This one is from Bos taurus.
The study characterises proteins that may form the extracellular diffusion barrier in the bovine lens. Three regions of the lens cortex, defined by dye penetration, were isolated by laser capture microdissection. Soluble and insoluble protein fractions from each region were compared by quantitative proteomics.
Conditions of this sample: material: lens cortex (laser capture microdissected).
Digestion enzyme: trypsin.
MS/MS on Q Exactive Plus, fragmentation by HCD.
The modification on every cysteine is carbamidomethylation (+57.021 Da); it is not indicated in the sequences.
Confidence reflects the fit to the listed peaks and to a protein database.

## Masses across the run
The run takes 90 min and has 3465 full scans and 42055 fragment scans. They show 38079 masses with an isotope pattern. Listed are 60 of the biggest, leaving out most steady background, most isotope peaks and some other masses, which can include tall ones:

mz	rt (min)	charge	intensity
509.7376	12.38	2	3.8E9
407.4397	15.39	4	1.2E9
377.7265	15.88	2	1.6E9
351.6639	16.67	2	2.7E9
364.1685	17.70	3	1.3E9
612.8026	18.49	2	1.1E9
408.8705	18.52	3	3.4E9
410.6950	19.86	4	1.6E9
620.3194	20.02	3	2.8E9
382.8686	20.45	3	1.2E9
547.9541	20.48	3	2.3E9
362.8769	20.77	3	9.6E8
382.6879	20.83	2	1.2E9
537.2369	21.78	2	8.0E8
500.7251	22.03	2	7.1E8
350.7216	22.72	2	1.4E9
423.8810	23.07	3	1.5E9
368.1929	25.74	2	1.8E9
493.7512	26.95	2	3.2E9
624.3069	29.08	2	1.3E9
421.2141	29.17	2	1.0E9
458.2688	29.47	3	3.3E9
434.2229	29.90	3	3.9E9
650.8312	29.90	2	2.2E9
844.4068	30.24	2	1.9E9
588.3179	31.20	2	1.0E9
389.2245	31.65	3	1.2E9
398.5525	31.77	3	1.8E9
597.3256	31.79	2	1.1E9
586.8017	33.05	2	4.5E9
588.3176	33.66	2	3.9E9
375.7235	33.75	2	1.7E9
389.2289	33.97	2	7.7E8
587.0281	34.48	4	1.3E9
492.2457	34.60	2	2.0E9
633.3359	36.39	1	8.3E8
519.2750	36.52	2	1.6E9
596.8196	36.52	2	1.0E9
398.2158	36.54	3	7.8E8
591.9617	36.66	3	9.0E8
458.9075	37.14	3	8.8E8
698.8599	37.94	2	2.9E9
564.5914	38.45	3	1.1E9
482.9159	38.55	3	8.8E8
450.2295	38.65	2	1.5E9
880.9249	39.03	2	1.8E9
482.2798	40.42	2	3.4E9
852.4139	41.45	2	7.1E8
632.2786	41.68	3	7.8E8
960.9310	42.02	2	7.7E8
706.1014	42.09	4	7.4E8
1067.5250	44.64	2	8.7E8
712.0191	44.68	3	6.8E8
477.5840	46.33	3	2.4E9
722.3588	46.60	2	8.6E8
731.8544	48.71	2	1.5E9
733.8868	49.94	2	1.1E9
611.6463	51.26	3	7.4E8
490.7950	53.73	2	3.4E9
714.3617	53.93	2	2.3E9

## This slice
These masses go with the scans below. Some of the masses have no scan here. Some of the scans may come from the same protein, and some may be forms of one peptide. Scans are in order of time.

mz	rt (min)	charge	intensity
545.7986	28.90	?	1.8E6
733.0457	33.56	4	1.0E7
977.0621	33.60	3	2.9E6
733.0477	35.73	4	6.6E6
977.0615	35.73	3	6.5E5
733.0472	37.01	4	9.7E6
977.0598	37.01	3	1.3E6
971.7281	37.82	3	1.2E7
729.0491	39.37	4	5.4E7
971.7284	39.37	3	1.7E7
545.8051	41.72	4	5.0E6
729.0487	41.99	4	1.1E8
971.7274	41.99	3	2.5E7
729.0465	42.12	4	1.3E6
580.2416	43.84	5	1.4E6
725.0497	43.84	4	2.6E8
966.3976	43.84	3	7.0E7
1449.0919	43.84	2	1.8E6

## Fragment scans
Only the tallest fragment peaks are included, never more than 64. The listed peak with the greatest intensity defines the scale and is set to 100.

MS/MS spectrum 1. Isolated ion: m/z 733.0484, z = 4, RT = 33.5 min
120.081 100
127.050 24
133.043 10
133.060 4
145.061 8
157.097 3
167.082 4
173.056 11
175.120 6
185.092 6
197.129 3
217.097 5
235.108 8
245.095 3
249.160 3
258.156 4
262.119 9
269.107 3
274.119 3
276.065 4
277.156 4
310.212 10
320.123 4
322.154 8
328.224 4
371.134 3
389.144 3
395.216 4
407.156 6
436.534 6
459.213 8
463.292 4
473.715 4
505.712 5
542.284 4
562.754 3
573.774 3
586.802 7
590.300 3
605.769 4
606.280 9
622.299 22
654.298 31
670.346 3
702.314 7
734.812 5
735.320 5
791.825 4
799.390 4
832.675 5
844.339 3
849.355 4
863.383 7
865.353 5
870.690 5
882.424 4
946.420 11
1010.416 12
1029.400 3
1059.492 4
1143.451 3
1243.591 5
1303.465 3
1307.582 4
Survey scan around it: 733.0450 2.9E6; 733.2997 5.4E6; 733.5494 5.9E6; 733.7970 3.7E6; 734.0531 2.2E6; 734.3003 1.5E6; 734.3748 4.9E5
Fragment matches: [(175.120, "y1"), (322.154, "y2"), (459.213, "y3"), (606.280, "y4"), (863.383, "y6"), (1010.416, "y7"), (505.712, "y7(2+)"), (605.769, "y9(2+)"), (1307.582, "y10"), (654.298, "y10(2+)"), (436.534, "y10(3+)"), (791.825, "y12(2+)"), (832.675, "y20(3+)"), (870.690, "y21(3+)"), (173.056, "b2"), (320.123, "b3"), (258.156, "y2-CH4SO"), (395.216, "y3-CH4SO"), (542.284, "y4-CH4SO"), (670.346, "y5-CH4SO"), (946.420, "y7-CH4SO"), (473.715, "y7-CH4SO(2+)"), (573.774, "y9-CH4SO(2+)"), (1243.591, "y10-CH4SO"), (622.299, "y10-CH4SO(2+)"), (145.061, "a2"), (157.097, "PS-CO internal"), (167.082, "PS-H2O internal"), (185.092, "PS internal"), (262.119, "FN internal"), (269.107, "MH internal"), (276.065, "DC internal"), (702.314, "PSIM[Oxidation]EQ internal"), (120.081, "immonium F"), (133.043, "immonium C(cam)")]
Top candidate: GDFNGQMHETTEDCPSIM[Oxidation]EQFHM[Oxidation]R, probability 99%
Protein: Gamma-crystallin S (CRYGS, P06504)

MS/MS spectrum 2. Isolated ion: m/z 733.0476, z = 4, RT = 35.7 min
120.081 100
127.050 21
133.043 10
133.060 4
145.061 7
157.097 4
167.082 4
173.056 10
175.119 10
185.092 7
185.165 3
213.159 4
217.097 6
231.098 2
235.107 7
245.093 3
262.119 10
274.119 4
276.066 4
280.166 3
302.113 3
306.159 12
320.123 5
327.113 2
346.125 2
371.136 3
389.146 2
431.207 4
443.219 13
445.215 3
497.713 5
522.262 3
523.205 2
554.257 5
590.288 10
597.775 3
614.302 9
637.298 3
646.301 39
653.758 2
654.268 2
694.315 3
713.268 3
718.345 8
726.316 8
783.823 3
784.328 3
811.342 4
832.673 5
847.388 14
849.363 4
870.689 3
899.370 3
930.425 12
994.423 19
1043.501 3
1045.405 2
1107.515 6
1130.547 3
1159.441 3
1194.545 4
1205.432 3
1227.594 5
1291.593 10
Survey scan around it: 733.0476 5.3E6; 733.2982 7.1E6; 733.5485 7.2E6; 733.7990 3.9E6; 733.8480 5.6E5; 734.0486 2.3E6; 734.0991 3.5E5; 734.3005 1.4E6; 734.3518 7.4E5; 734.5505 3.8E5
The same precursor as scan 1, but 2 min later. A modification may sit on another residue here, which would move the fragments between the two sites. Recurring here: that scan's b2, b3, y1, y20(3+) and y21(3+).
Fragment matches: [(175.119, "y1"), (306.159, "y2"), (443.219, "y3"), (590.288, "y4"), (718.345, "y5"), (847.388, "y6"), (994.423, "y7"), (497.713, "y7(2+)"), (1107.515, "y8"), (554.257, "y8(2+)"), (1194.545, "y9"), (597.775, "y9(2+)"), (1291.593, "y10"), (646.301, "y10(2+)"), (431.207, "y10(3+)"), (726.316, "y11(2+)"), (783.823, "y12(2+)"), (832.673, "y20(3+)"), (870.689, "y21(3+)"), (173.056, "b2"), (320.123, "b3"), (930.425, "y7-CH4SO"), (522.262, "y8-CH4SO(2+)"), (1130.547, "y9-CH4SO"), (1227.594, "y10-CH4SO"), (614.302, "y10-CH4SO(2+)"), (637.298, "y10-H2O(2+)"), (694.315, "y11-CH4SO(2+)"), (302.113, "b3-H2O"), (145.061, "a2"), (157.097, "PS-CO internal"), (167.082, "PS-H2O internal"), (185.092, "PS internal"), (231.098, "ET internal"), (262.119, "FN internal"), (276.066, "DC internal"), (346.125, "TED internal"), (445.215, "PSIM[Oxidation] internal"), (120.081, "immonium F"), (133.043, "immonium C(cam)"), (784.328, "y12(2+) M+1")]
Top candidate: GDFNGQM[Oxidation]HETTEDCPSIM[Oxidation]EQFHMR, probability 99%
Protein: Gamma-crystallin S (CRYGS, P06504)

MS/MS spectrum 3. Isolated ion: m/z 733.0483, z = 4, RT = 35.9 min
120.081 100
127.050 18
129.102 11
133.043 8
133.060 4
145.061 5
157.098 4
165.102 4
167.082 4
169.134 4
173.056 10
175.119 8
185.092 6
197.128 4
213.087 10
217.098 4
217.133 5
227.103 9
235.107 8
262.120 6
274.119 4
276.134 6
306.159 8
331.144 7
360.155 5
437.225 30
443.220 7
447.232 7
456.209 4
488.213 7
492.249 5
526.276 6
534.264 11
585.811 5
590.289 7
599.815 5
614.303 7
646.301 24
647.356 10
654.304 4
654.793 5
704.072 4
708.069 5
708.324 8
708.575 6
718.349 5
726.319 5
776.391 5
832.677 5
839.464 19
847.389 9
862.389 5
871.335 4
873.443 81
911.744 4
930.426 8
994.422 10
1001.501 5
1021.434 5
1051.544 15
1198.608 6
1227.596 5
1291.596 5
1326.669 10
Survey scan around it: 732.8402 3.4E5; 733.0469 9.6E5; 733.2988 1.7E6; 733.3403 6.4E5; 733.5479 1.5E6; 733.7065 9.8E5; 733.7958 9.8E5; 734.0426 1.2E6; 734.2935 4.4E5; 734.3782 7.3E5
Same precursor as scan 1, but 2 min later. A modification may sit on another residue here, which would move the fragments between the two sites. Shared peaks include scan 1's b2, y1 and y20(3+).
Fragment matches: [(175.119, "y1"), (306.159, "y2"), (443.220, "y3"), (590.289, "y4"), (718.349, "y5"), (847.389, "y6"), (994.422, "y7"), (1291.596, "y10"), (646.301, "y10(2+)"), (726.319, "y11(2+)"), (832.677, "y20(3+)"), (173.056, "b2"), (930.426, "y7-CH4SO"), (1227.596, "y10-CH4SO"), (614.303, "y10-CH4SO(2+)"), (145.061, "a2"), (120.081, "immonium F"), (133.043, "immonium C(cam)")]
Top candidate: GDFNGQM[Oxidation]HETTEDCPSIM[Oxidation]EQFHMR, probability 90%
Protein: Gamma-crystallin S (CRYGS, P06504)

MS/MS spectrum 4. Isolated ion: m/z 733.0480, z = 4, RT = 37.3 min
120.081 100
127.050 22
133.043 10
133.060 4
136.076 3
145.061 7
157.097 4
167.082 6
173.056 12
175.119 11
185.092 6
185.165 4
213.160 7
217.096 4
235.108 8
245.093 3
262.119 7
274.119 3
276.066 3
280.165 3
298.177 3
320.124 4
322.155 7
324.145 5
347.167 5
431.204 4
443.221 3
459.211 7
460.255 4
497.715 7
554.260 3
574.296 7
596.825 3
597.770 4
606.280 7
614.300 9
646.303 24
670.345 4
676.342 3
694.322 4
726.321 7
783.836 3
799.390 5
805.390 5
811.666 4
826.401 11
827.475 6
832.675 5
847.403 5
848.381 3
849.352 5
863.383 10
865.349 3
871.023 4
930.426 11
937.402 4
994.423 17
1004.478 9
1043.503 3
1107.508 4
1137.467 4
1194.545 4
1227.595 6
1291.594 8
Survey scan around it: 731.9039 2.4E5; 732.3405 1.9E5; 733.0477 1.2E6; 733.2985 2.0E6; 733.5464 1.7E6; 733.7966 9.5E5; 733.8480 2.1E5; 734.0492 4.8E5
The same precursor as scan 3. A modification may sit on another residue here, which would move the fragments between the two sites. The peaks in common include scan 3's b2, y1, y7, y10, y10(2+), y11(2+) and y20(3+).
Fragment matches: [(175.119, "y1"), (322.155, "y2"), (459.211, "y3"), (606.280, "y4"), (863.383, "y6"), (994.423, "y7"), (497.715, "y7(2+)"), (1107.508, "y8"), (554.260, "y8(2+)"), (1194.545, "y9"), (597.770, "y9(2+)"), (1291.594, "y10"), (646.303, "y10(2+)"), (431.204, "y10(3+)"), (726.321, "y11(2+)"), (783.836, "y12(2+)"), (832.675, "y20(3+)"), (173.056, "b2"), (320.124, "b3"), (670.345, "y5-CH4SO"), (799.390, "y6-CH4SO"), (930.426, "y7-CH4SO"), (1043.503, "y8-CH4SO"), (1227.595, "y10-CH4SO"), (614.300, "y10-CH4SO(2+)"), (145.061, "a2"), (157.097, "PS-CO internal"), (167.082, "PS-H2O internal"), (185.092, "PS internal"), (262.119, "FN internal"), (276.066, "DC internal"), (280.165, "PSI-H2O internal"), (298.177, "PSI internal"), (120.081, "immonium F"), (133.043, "immonium C(cam)")]
Top candidate: GDFNGQM[Oxidation]HETTEDCPSIMEQFHM[Oxidation]R, probability 98%
Protein: Gamma-crystallin S (CRYGS, P06504)

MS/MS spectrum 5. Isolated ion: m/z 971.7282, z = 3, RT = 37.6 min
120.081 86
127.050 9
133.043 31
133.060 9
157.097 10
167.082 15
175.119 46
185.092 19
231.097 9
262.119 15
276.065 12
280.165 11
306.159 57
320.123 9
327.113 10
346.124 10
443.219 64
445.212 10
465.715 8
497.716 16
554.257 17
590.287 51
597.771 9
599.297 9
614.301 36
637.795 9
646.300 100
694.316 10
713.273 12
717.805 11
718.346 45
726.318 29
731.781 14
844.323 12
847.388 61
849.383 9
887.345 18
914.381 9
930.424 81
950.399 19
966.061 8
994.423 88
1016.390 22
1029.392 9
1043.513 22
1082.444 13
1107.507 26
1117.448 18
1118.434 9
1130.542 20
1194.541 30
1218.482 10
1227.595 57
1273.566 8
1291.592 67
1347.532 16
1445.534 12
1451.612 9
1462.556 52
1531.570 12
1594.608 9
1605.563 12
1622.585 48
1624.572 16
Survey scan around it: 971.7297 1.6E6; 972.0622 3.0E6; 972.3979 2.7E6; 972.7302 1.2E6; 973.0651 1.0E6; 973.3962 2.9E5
Compared with scan 2, this peptide measures about 16.00 Da lighter. The peaks in common include scan 2's y7(2+), y8, y8(2+), y9, y9(2+), y10, y10(2+) and y11(2+).
Fragment matches: [(175.119, "y1"), (306.159, "y2"), (443.219, "y3"), (590.287, "y4"), (718.346, "y5"), (847.388, "y6"), (994.423, "y7"), (497.716, "y7(2+)"), (1107.507, "y8"), (554.257, "y8(2+)"), (1194.541, "y9"), (597.771, "y9(2+)"), (1291.592, "y10"), (646.300, "y10(2+)"), (1451.612, "y11"), (726.318, "y11(2+)"), (1082.444, "y17(2+)"), (914.381, "y22(3+)"), (320.123, "b3"), (887.345, "b8"), (1016.390, "b9"), (1218.482, "b11"), (1347.532, "b12"), (1462.556, "b13"), (731.781, "b13(2+)"), (1622.585, "b14"), (930.424, "y7-CH4SO"), (465.715, "y7-CH4SO(2+)"), (1043.513, "y8-CH4SO"), (1130.542, "y9-CH4SO"), (1227.595, "y10-CH4SO"), (614.301, "y10-CH4SO(2+)"), (694.316, "y11-CH4SO(2+)"), (717.805, "y11-NH3(2+)"), (1445.534, "b13-NH3"), (1605.563, "b14-NH3"), (950.399, "precursor-CH4SO(3+)"), (966.061, "precursor-NH3(3+)"), (157.097, "PS-CO internal"), (167.082, "PS-H2O internal"), (185.092, "PS internal"), (231.097, "ET internal"), (262.119, "FN internal"), (276.065, "DC internal"), (346.124, "TED internal"), (445.212, "PSIM[Oxidation] internal"), (120.081, "immonium F"), (133.043, "immonium C(cam)")]
Top candidate: GDFNGQMHETTEDCPSIM[Oxidation]EQFHMR, probability 99%
Protein: Gamma-crystallin S (CRYGS, P06504)

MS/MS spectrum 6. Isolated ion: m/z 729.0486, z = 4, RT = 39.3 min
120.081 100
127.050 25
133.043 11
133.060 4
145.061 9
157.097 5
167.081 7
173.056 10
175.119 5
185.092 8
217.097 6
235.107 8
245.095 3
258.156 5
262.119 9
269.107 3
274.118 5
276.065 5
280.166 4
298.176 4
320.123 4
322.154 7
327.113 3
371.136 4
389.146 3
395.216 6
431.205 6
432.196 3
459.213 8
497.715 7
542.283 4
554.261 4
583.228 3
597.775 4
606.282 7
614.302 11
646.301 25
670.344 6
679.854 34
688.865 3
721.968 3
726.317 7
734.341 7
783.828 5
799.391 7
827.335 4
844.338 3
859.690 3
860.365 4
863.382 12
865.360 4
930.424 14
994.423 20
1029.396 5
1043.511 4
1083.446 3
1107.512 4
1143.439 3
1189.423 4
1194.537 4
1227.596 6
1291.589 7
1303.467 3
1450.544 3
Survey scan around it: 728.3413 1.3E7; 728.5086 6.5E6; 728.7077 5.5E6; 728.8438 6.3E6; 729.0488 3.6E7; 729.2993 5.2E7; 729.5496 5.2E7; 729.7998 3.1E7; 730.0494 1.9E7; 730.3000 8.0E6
Same neutral mass as scan 5, at another charge, but 2 min later. A modification may sit on another residue here, which would move the fragments between the two sites. Recurring here: scan 5's y7(2+), y8, y8(2+), y9, y9(2+), y10, y10(2+) and y11(2+).
Fragment matches: [(175.119, "y1"), (322.154, "y2"), (459.213, "y3"), (606.282, "y4"), (734.341, "y5"), (863.382, "y6"), (432.196, "y6(2+)"), (994.423, "y7"), (497.715, "y7(2+)"), (1107.512, "y8"), (554.261, "y8(2+)"), (1194.537, "y9"), (597.775, "y9(2+)"), (1291.589, "y10"), (646.301, "y10(2+)"), (431.205, "y10(3+)"), (726.317, "y11(2+)"), (783.828, "y12(2+)"), (721.968, "y17(3+)"), (827.335, "y20(3+)"), (865.360, "y21(3+)"), (173.056, "b2"), (320.123, "b3"), (258.156, "y2-CH4SO"), (395.216, "y3-CH4SO"), (542.283, "y4-CH4SO"), (670.344, "y5-CH4SO"), (799.391, "y6-CH4SO"), (930.424, "y7-CH4SO"), (1043.511, "y8-CH4SO"), (1227.596, "y10-CH4SO"), (614.302, "y10-CH4SO(2+)"), (145.061, "a2"), (157.097, "PS-CO internal"), (167.081, "PS-H2O internal"), (185.092, "PS internal"), (262.119, "FN internal"), (269.107, "MH internal"), (276.065, "DC internal"), (280.166, "PSI-H2O internal"), (298.176, "PSI internal"), (371.136, "MEQ-H2O internal"), (389.146, "MEQ internal"), (120.081, "immonium F"), (133.043, "immonium C(cam)")]
Top candidate: GDFNGQMHETTEDCPSIMEQFHM[Oxidation]R, probability 99%
Protein: Gamma-crystallin S (CRYGS, P06504)

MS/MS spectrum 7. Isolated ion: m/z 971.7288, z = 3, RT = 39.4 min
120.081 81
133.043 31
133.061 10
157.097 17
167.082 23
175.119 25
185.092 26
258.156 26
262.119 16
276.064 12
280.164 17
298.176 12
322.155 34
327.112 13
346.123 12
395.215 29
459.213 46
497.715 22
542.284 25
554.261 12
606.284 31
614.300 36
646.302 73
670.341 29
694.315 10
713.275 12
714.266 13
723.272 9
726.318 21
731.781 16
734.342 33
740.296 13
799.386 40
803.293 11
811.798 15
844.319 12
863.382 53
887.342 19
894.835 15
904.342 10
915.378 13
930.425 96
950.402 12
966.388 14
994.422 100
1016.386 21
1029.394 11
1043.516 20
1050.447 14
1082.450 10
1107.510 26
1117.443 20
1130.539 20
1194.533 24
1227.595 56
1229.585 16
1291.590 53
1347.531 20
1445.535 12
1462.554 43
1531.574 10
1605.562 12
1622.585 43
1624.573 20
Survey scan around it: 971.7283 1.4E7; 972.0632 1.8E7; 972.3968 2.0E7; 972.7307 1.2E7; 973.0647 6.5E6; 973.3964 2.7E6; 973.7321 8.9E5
Same neutral mass as scan 6, in a different charge state and at about the same time. Shared peaks include scan 6's y7, y7(2+), y8, y8(2+), y9, y10, y10(2+) and y11(2+).
Fragment matches: [(175.119, "y1"), (322.155, "y2"), (459.213, "y3"), (606.284, "y4"), (734.342, "y5"), (863.382, "y6"), (994.422, "y7"), (497.715, "y7(2+)"), (1107.510, "y8"), (554.261, "y8(2+)"), (1194.533, "y9"), (1291.590, "y10"), (646.302, "y10(2+)"), (726.318, "y11(2+)"), (1082.450, "y17(2+)"), (887.342, "b8"), (1016.386, "b9"), (1117.443, "b10"), (1347.531, "b12"), (1462.554, "b13"), (731.781, "b13(2+)"), (1622.585, "b14"), (811.798, "b14(2+)"), (258.156, "y2-CH4SO"), (395.215, "y3-CH4SO"), (542.284, "y4-CH4SO"), (670.341, "y5-CH4SO"), (799.386, "y6-CH4SO"), (930.425, "y7-CH4SO"), (1043.516, "y8-CH4SO"), (1130.539, "y9-CH4SO"), (1227.595, "y10-CH4SO"), (614.300, "y10-CH4SO(2+)"), (694.315, "y11-CH4SO(2+)"), (1050.447, "y17-CH4SO(2+)"), (1445.535, "b13-NH3"), (723.272, "b13-NH3(2+)"), (1605.562, "b14-NH3"), (803.293, "b14-NH3(2+)"), (894.835, "b16-H2O(2+)"), (950.402, "precursor-CH4SO(3+)"), (157.097, "PS-CO internal"), (167.082, "PS-H2O internal"), (185.092, "PS internal"), (262.119, "FN internal"), (276.064, "DC internal"), (280.164, "PSI-H2O internal"), (298.176, "PSI internal"), (346.123, "TED internal"), (120.081, "immonium F"), (133.043, "immonium C(cam)")]
Top candidate: GDFNGQMHETTEDCPSIMEQFHM[Oxidation]R, probability 99%
Protein: Gamma-crystallin S (CRYGS, P06504)

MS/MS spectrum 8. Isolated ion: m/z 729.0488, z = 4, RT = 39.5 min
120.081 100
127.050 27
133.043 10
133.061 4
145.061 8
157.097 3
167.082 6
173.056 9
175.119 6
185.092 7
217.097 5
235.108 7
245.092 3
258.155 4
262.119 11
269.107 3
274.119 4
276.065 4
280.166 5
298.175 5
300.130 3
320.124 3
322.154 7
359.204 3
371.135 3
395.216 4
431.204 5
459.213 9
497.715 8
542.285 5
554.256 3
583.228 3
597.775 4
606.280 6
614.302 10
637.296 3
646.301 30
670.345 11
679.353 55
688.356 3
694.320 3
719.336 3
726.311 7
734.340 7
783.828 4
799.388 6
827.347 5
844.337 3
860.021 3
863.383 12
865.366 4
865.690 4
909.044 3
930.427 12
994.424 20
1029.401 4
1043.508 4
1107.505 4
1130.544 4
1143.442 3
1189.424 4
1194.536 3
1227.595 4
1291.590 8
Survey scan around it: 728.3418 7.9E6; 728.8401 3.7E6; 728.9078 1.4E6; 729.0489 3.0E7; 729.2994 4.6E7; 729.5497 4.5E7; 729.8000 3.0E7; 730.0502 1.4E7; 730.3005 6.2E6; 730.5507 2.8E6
Same precursor as scan 6 and at about the same time. Recurring here: that scan's y9(2+), y10, y10(2+), y10(3+), y11(2+), y12(2+), y20(3+) and y21(3+).
Fragment matches: [(175.119, "y1"), (322.154, "y2"), (459.213, "y3"), (606.280, "y4"), (734.340, "y5"), (863.383, "y6"), (994.424, "y7"), (497.715, "y7(2+)"), (1107.505, "y8"), (554.256, "y8(2+)"), (1194.536, "y9"), (597.775, "y9(2+)"), (1291.590, "y10"), (646.301, "y10(2+)"), (431.204, "y10(3+)"), (726.311, "y11(2+)"), (783.828, "y12(2+)"), (827.347, "y20(3+)"), (865.366, "y21(3+)"), (173.056, "b2"), (320.124, "b3"), (258.155, "y2-CH4SO"), (395.216, "y3-CH4SO"), (542.285, "y4-CH4SO"), (670.345, "y5-CH4SO"), (799.388, "y6-CH4SO"), (930.427, "y7-CH4SO"), (1043.508, "y8-CH4SO"), (1130.544, "y9-CH4SO"), (1227.595, "y10-CH4SO"), (614.302, "y10-CH4SO(2+)"), (637.296, "y10-H2O(2+)"), (694.320, "y11-CH4SO(2+)"), (145.061, "a2"), (157.097, "PS-CO internal"), (167.082, "PS-H2O internal"), (185.092, "PS internal"), (262.119, "FN internal"), (269.107, "MH internal"), (276.065, "DC internal"), (280.166, "PSI-H2O internal"), (298.175, "PSI internal"), (300.130, "NGQ internal"), (120.081, "immonium F"), (133.043, "immonium C(cam)")]
Top candidate: GDFNGQMHETTEDCPSIMEQFHM[Oxidation]R, probability 99%
Protein: Gamma-crystallin S (CRYGS, P06504)

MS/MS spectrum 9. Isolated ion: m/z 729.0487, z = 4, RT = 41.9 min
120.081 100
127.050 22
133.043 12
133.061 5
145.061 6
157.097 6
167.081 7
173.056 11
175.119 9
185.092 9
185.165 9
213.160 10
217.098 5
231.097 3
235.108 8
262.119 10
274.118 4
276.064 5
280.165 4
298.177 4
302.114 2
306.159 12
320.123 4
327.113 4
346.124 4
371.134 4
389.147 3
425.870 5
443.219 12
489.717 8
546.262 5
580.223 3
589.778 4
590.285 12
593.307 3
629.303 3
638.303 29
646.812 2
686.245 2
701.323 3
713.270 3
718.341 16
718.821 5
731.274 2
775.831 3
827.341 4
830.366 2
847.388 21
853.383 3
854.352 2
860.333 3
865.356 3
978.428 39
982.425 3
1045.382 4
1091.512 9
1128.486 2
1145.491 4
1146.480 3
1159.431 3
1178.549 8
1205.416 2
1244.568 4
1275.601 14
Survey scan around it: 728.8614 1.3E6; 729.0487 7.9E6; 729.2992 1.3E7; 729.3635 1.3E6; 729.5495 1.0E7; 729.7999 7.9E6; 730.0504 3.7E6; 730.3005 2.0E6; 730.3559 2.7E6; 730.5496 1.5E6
Same precursor as scan 8, but 2 min later. A modification may sit on another residue here, which would move the fragments between the two sites. Recurring here: scan 8's b2, b3, y1, y20(3+) and y21(3+).
Fragment matches: [(175.119, "y1"), (306.159, "y2"), (443.219, "y3"), (590.285, "y4"), (718.341, "y5"), (847.388, "y6"), (978.428, "y7"), (489.717, "y7(2+)"), (1091.512, "y8"), (546.262, "y8(2+)"), (1178.549, "y9"), (589.778, "y9(2+)"), (1275.601, "y10"), (638.303, "y10(2+)"), (425.870, "y10(3+)"), (775.831, "y12(2+)"), (827.341, "y20(3+)"), (865.356, "y21(3+)"), (173.056, "b2"), (320.123, "b3"), (701.323, "y5-NH3"), (830.366, "y6-NH3"), (629.303, "y10-H2O(2+)"), (302.114, "b3-H2O"), (145.061, "a2"), (157.097, "PS-CO internal"), (167.081, "PS-H2O internal"), (185.092, "PS internal"), (231.097, "ET internal"), (262.119, "FN internal"), (276.064, "DC internal"), (280.165, "PSI-H2O internal"), (298.177, "PSI internal"), (346.124, "TED internal"), (389.147, "MEQ internal"), (120.081, "immonium F"), (133.043, "immonium C(cam)")]
Top candidate: GDFNGQM[Oxidation]HETTEDCPSIMEQFHMR, probability 99%
Protein: Gamma-crystallin S (CRYGS, P06504)
Probably co-isolated: VIVYEMENFQGK [z=2] - b2 213.160, y5 593.307, y7 853.383, y8 982.425, y9 1145.491, y10 1244.568

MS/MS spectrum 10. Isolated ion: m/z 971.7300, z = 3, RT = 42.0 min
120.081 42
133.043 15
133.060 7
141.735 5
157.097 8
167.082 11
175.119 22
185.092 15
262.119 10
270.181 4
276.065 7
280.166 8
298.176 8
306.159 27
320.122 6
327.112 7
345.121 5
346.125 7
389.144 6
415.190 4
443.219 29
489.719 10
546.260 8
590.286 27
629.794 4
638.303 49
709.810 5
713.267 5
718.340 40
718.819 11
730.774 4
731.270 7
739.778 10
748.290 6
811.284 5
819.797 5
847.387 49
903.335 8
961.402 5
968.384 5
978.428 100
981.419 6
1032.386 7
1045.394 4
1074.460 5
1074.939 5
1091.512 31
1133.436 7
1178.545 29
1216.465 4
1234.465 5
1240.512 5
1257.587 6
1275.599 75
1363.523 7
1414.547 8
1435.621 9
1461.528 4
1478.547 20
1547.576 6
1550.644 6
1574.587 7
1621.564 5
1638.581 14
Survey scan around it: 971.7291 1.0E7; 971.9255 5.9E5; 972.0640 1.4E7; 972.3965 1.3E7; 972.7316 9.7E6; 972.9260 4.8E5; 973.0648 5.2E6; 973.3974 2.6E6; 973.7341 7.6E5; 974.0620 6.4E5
Same neutral mass as scan 9, in a different charge state and at about the same time. Recurring here: that scan's y6, y7, y7(2+), y8, y8(2+), y9, y10 and y10(2+).
Fragment matches: [(175.119, "y1"), (306.159, "y2"), (443.219, "y3"), (590.286, "y4"), (718.340, "y5"), (847.387, "y6"), (978.428, "y7"), (489.719, "y7(2+)"), (1091.512, "y8"), (546.260, "y8(2+)"), (1178.545, "y9"), (1275.599, "y10"), (638.303, "y10(2+)"), (1435.621, "y11"), (1550.644, "y12"), (1074.460, "y17(2+)"), (1240.512, "y20(2+)"), (320.122, "b3"), (903.335, "b8"), (1032.386, "b9"), (1133.436, "b10"), (1363.523, "b12"), (1478.547, "b13"), (739.778, "b13(2+)"), (1638.581, "b14"), (819.797, "b14(2+)"), (968.384, "b17(2+)"), (415.190, "y6-H2O(2+)"), (961.402, "y7-NH3"), (1257.587, "y10-H2O"), (629.794, "y10-NH3(2+)"), (709.810, "y11-NH3(2+)"), (1216.465, "b11-H2O"), (1414.547, "b13-CH4SO"), (1461.528, "b13-NH3"), (730.774, "b13-H2O(2+)"), (731.270, "b13-NH3(2+)"), (1574.587, "b14-CH4SO"), (1621.564, "b14-NH3"), (811.284, "b14-NH3(2+)"), (157.097, "PS-CO internal"), (167.082, "PS-H2O internal"), (185.092, "PS internal"), (262.119, "FN internal"), (276.065, "DC internal"), (280.166, "PSI-H2O internal"), (298.176, "PSI internal"), (327.112, "CPS-H2O internal"), (345.121, "CPS internal"), (346.125, "TED internal"), (120.081, "immonium F"), (133.043, "immonium C(cam)")]
Top candidate: GDFNGQM[Oxidation]HETTEDCPSIMEQFHMR, probability 99%
Protein: Gamma-crystallin S (CRYGS, P06504)

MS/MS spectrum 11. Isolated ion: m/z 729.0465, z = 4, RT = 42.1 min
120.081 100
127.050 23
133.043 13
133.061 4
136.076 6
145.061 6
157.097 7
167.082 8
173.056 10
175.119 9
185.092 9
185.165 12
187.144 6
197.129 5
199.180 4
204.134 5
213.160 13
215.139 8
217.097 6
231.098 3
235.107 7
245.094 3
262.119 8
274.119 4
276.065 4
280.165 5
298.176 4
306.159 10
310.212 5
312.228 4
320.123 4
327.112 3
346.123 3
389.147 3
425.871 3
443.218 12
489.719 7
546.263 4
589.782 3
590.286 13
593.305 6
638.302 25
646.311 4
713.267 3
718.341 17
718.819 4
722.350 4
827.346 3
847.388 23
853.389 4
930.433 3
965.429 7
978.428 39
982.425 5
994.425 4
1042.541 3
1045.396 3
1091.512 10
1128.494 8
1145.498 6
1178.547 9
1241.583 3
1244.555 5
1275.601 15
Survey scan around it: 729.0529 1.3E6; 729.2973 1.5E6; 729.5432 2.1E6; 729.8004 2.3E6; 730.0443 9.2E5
The same neutral mass as scan 5, at another charge, but 4 min later. A modification may sit on another residue here, which would move the fragments between the two sites. The peaks in common include scan 5's b3, y1, y2, y3, y4, y5 and y6.
Fragment matches: [(175.119, "y1"), (306.159, "y2"), (443.218, "y3"), (590.286, "y4"), (718.341, "y5"), (847.388, "y6"), (978.428, "y7"), (489.719, "y7(2+)"), (1091.512, "y8"), (546.263, "y8(2+)"), (1178.547, "y9"), (589.782, "y9(2+)"), (1275.601, "y10"), (638.302, "y10(2+)"), (425.871, "y10(3+)"), (827.346, "y20(3+)"), (173.056, "b2"), (320.123, "b3"), (145.061, "a2"), (157.097, "PS-CO internal"), (167.082, "PS-H2O internal"), (185.092, "PS internal"), (231.098, "ET internal"), (262.119, "FN internal"), (276.065, "DC internal"), (280.165, "PSI-H2O internal"), (298.176, "PSI internal"), (346.123, "TED internal"), (389.147, "MEQ internal"), (120.081, "immonium F"), (133.043, "immonium C(cam)")]
Top candidate: GDFNGQM[Oxidation]HETTEDCPSIMEQFHMR, probability 99%
Protein: Gamma-crystallin S (CRYGS, P06504)
Probably co-isolated: VIVYEMENFQGK [z=2] - y2 204.134, b2 213.160, b3 312.228, y5 593.305, y6 722.350, y7 853.389, y8 982.425, y9 1145.498, y10 1244.555

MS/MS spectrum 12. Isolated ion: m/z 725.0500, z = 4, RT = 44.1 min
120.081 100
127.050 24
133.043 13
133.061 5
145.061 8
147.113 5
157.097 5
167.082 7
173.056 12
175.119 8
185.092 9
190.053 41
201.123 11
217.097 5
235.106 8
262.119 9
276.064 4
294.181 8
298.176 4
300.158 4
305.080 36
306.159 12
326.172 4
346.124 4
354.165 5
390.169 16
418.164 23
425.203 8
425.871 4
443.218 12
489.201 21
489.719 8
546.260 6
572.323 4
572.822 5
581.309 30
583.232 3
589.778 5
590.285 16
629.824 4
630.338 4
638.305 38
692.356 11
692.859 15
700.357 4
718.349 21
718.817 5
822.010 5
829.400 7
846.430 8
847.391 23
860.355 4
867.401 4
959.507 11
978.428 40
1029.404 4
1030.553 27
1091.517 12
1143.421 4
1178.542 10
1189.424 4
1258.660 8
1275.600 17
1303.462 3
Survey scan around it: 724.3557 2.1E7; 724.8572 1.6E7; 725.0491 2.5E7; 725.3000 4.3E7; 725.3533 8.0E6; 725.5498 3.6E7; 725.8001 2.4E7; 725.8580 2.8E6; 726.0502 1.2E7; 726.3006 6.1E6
Relative to scan 11, the neutral mass is about 15.99 Da lighter. Recurring here: scan 11's y7(2+), y8, y8(2+), y9, y9(2+), y10, y10(2+) and y10(3+). Shifted by that mass, divided by the ion's charge: that scan's y20(3+) to 822.010.
Fragment matches: [(175.119, "y1"), (306.159, "y2"), (443.218, "y3"), (590.285, "y4"), (718.349, "y5"), (847.391, "y6"), (978.428, "y7"), (489.719, "y7(2+)"), (1091.517, "y8"), (546.260, "y8(2+)"), (1178.542, "y9"), (589.778, "y9(2+)"), (1275.600, "y10"), (638.305, "y10(2+)"), (425.871, "y10(3+)"), (822.010, "y20(3+)"), (173.056, "b2"), (145.061, "a2"), (157.097, "PS-CO internal"), (167.082, "PS-H2O internal"), (185.092, "PS internal"), (201.123, "SI internal"), (262.119, "FN internal"), (276.064, "DC internal"), (298.176, "PSI internal"), (346.124, "TED internal"), (120.081, "immonium F"), (133.043, "immonium C(cam)")]
Top candidate: GDFNGQMHETTEDCPSIMEQFHMR, probability 99%
Protein: Gamma-crystallin S (CRYGS, P06504)

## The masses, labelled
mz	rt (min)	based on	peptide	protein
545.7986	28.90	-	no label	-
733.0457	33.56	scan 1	GDFNGQMHETTEDCPSIM[Oxidation]EQFHM[Oxidation]R	CRYGS
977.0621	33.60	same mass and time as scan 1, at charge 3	GDFNGQMHETTEDCPSIM[Oxidation]EQFHM[Oxidation]R	CRYGS
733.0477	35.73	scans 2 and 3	GDFNGQM[Oxidation]HETTEDCPSIM[Oxidation]EQFHMR	CRYGS
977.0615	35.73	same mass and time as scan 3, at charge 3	GDFNGQM[Oxidation]HETTEDCPSIM[Oxidation]EQFHMR	CRYGS
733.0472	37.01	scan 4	GDFNGQM[Oxidation]HETTEDCPSIMEQFHM[Oxidation]R	CRYGS
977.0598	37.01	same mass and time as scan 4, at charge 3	GDFNGQM[Oxidation]HETTEDCPSIMEQFHM[Oxidation]R	CRYGS
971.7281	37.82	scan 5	GDFNGQMHETTEDCPSIM[Oxidation]EQFHMR	CRYGS
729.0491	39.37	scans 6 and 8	GDFNGQMHETTEDCPSIMEQFHM[Oxidation]R	CRYGS
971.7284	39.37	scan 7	GDFNGQMHETTEDCPSIMEQFHM[Oxidation]R	CRYGS
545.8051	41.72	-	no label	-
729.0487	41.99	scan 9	GDFNGQM[Oxidation]HETTEDCPSIMEQFHMR	CRYGS
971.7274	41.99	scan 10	GDFNGQM[Oxidation]HETTEDCPSIMEQFHMR	CRYGS
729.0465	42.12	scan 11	GDFNGQM[Oxidation]HETTEDCPSIMEQFHMR	CRYGS
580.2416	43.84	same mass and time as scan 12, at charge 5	GDFNGQMHETTEDCPSIMEQFHMR	CRYGS
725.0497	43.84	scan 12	GDFNGQMHETTEDCPSIMEQFHMR	CRYGS
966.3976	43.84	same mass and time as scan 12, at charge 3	GDFNGQMHETTEDCPSIMEQFHMR	CRYGS
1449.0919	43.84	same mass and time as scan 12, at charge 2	GDFNGQMHETTEDCPSIMEQFHMR	CRYGS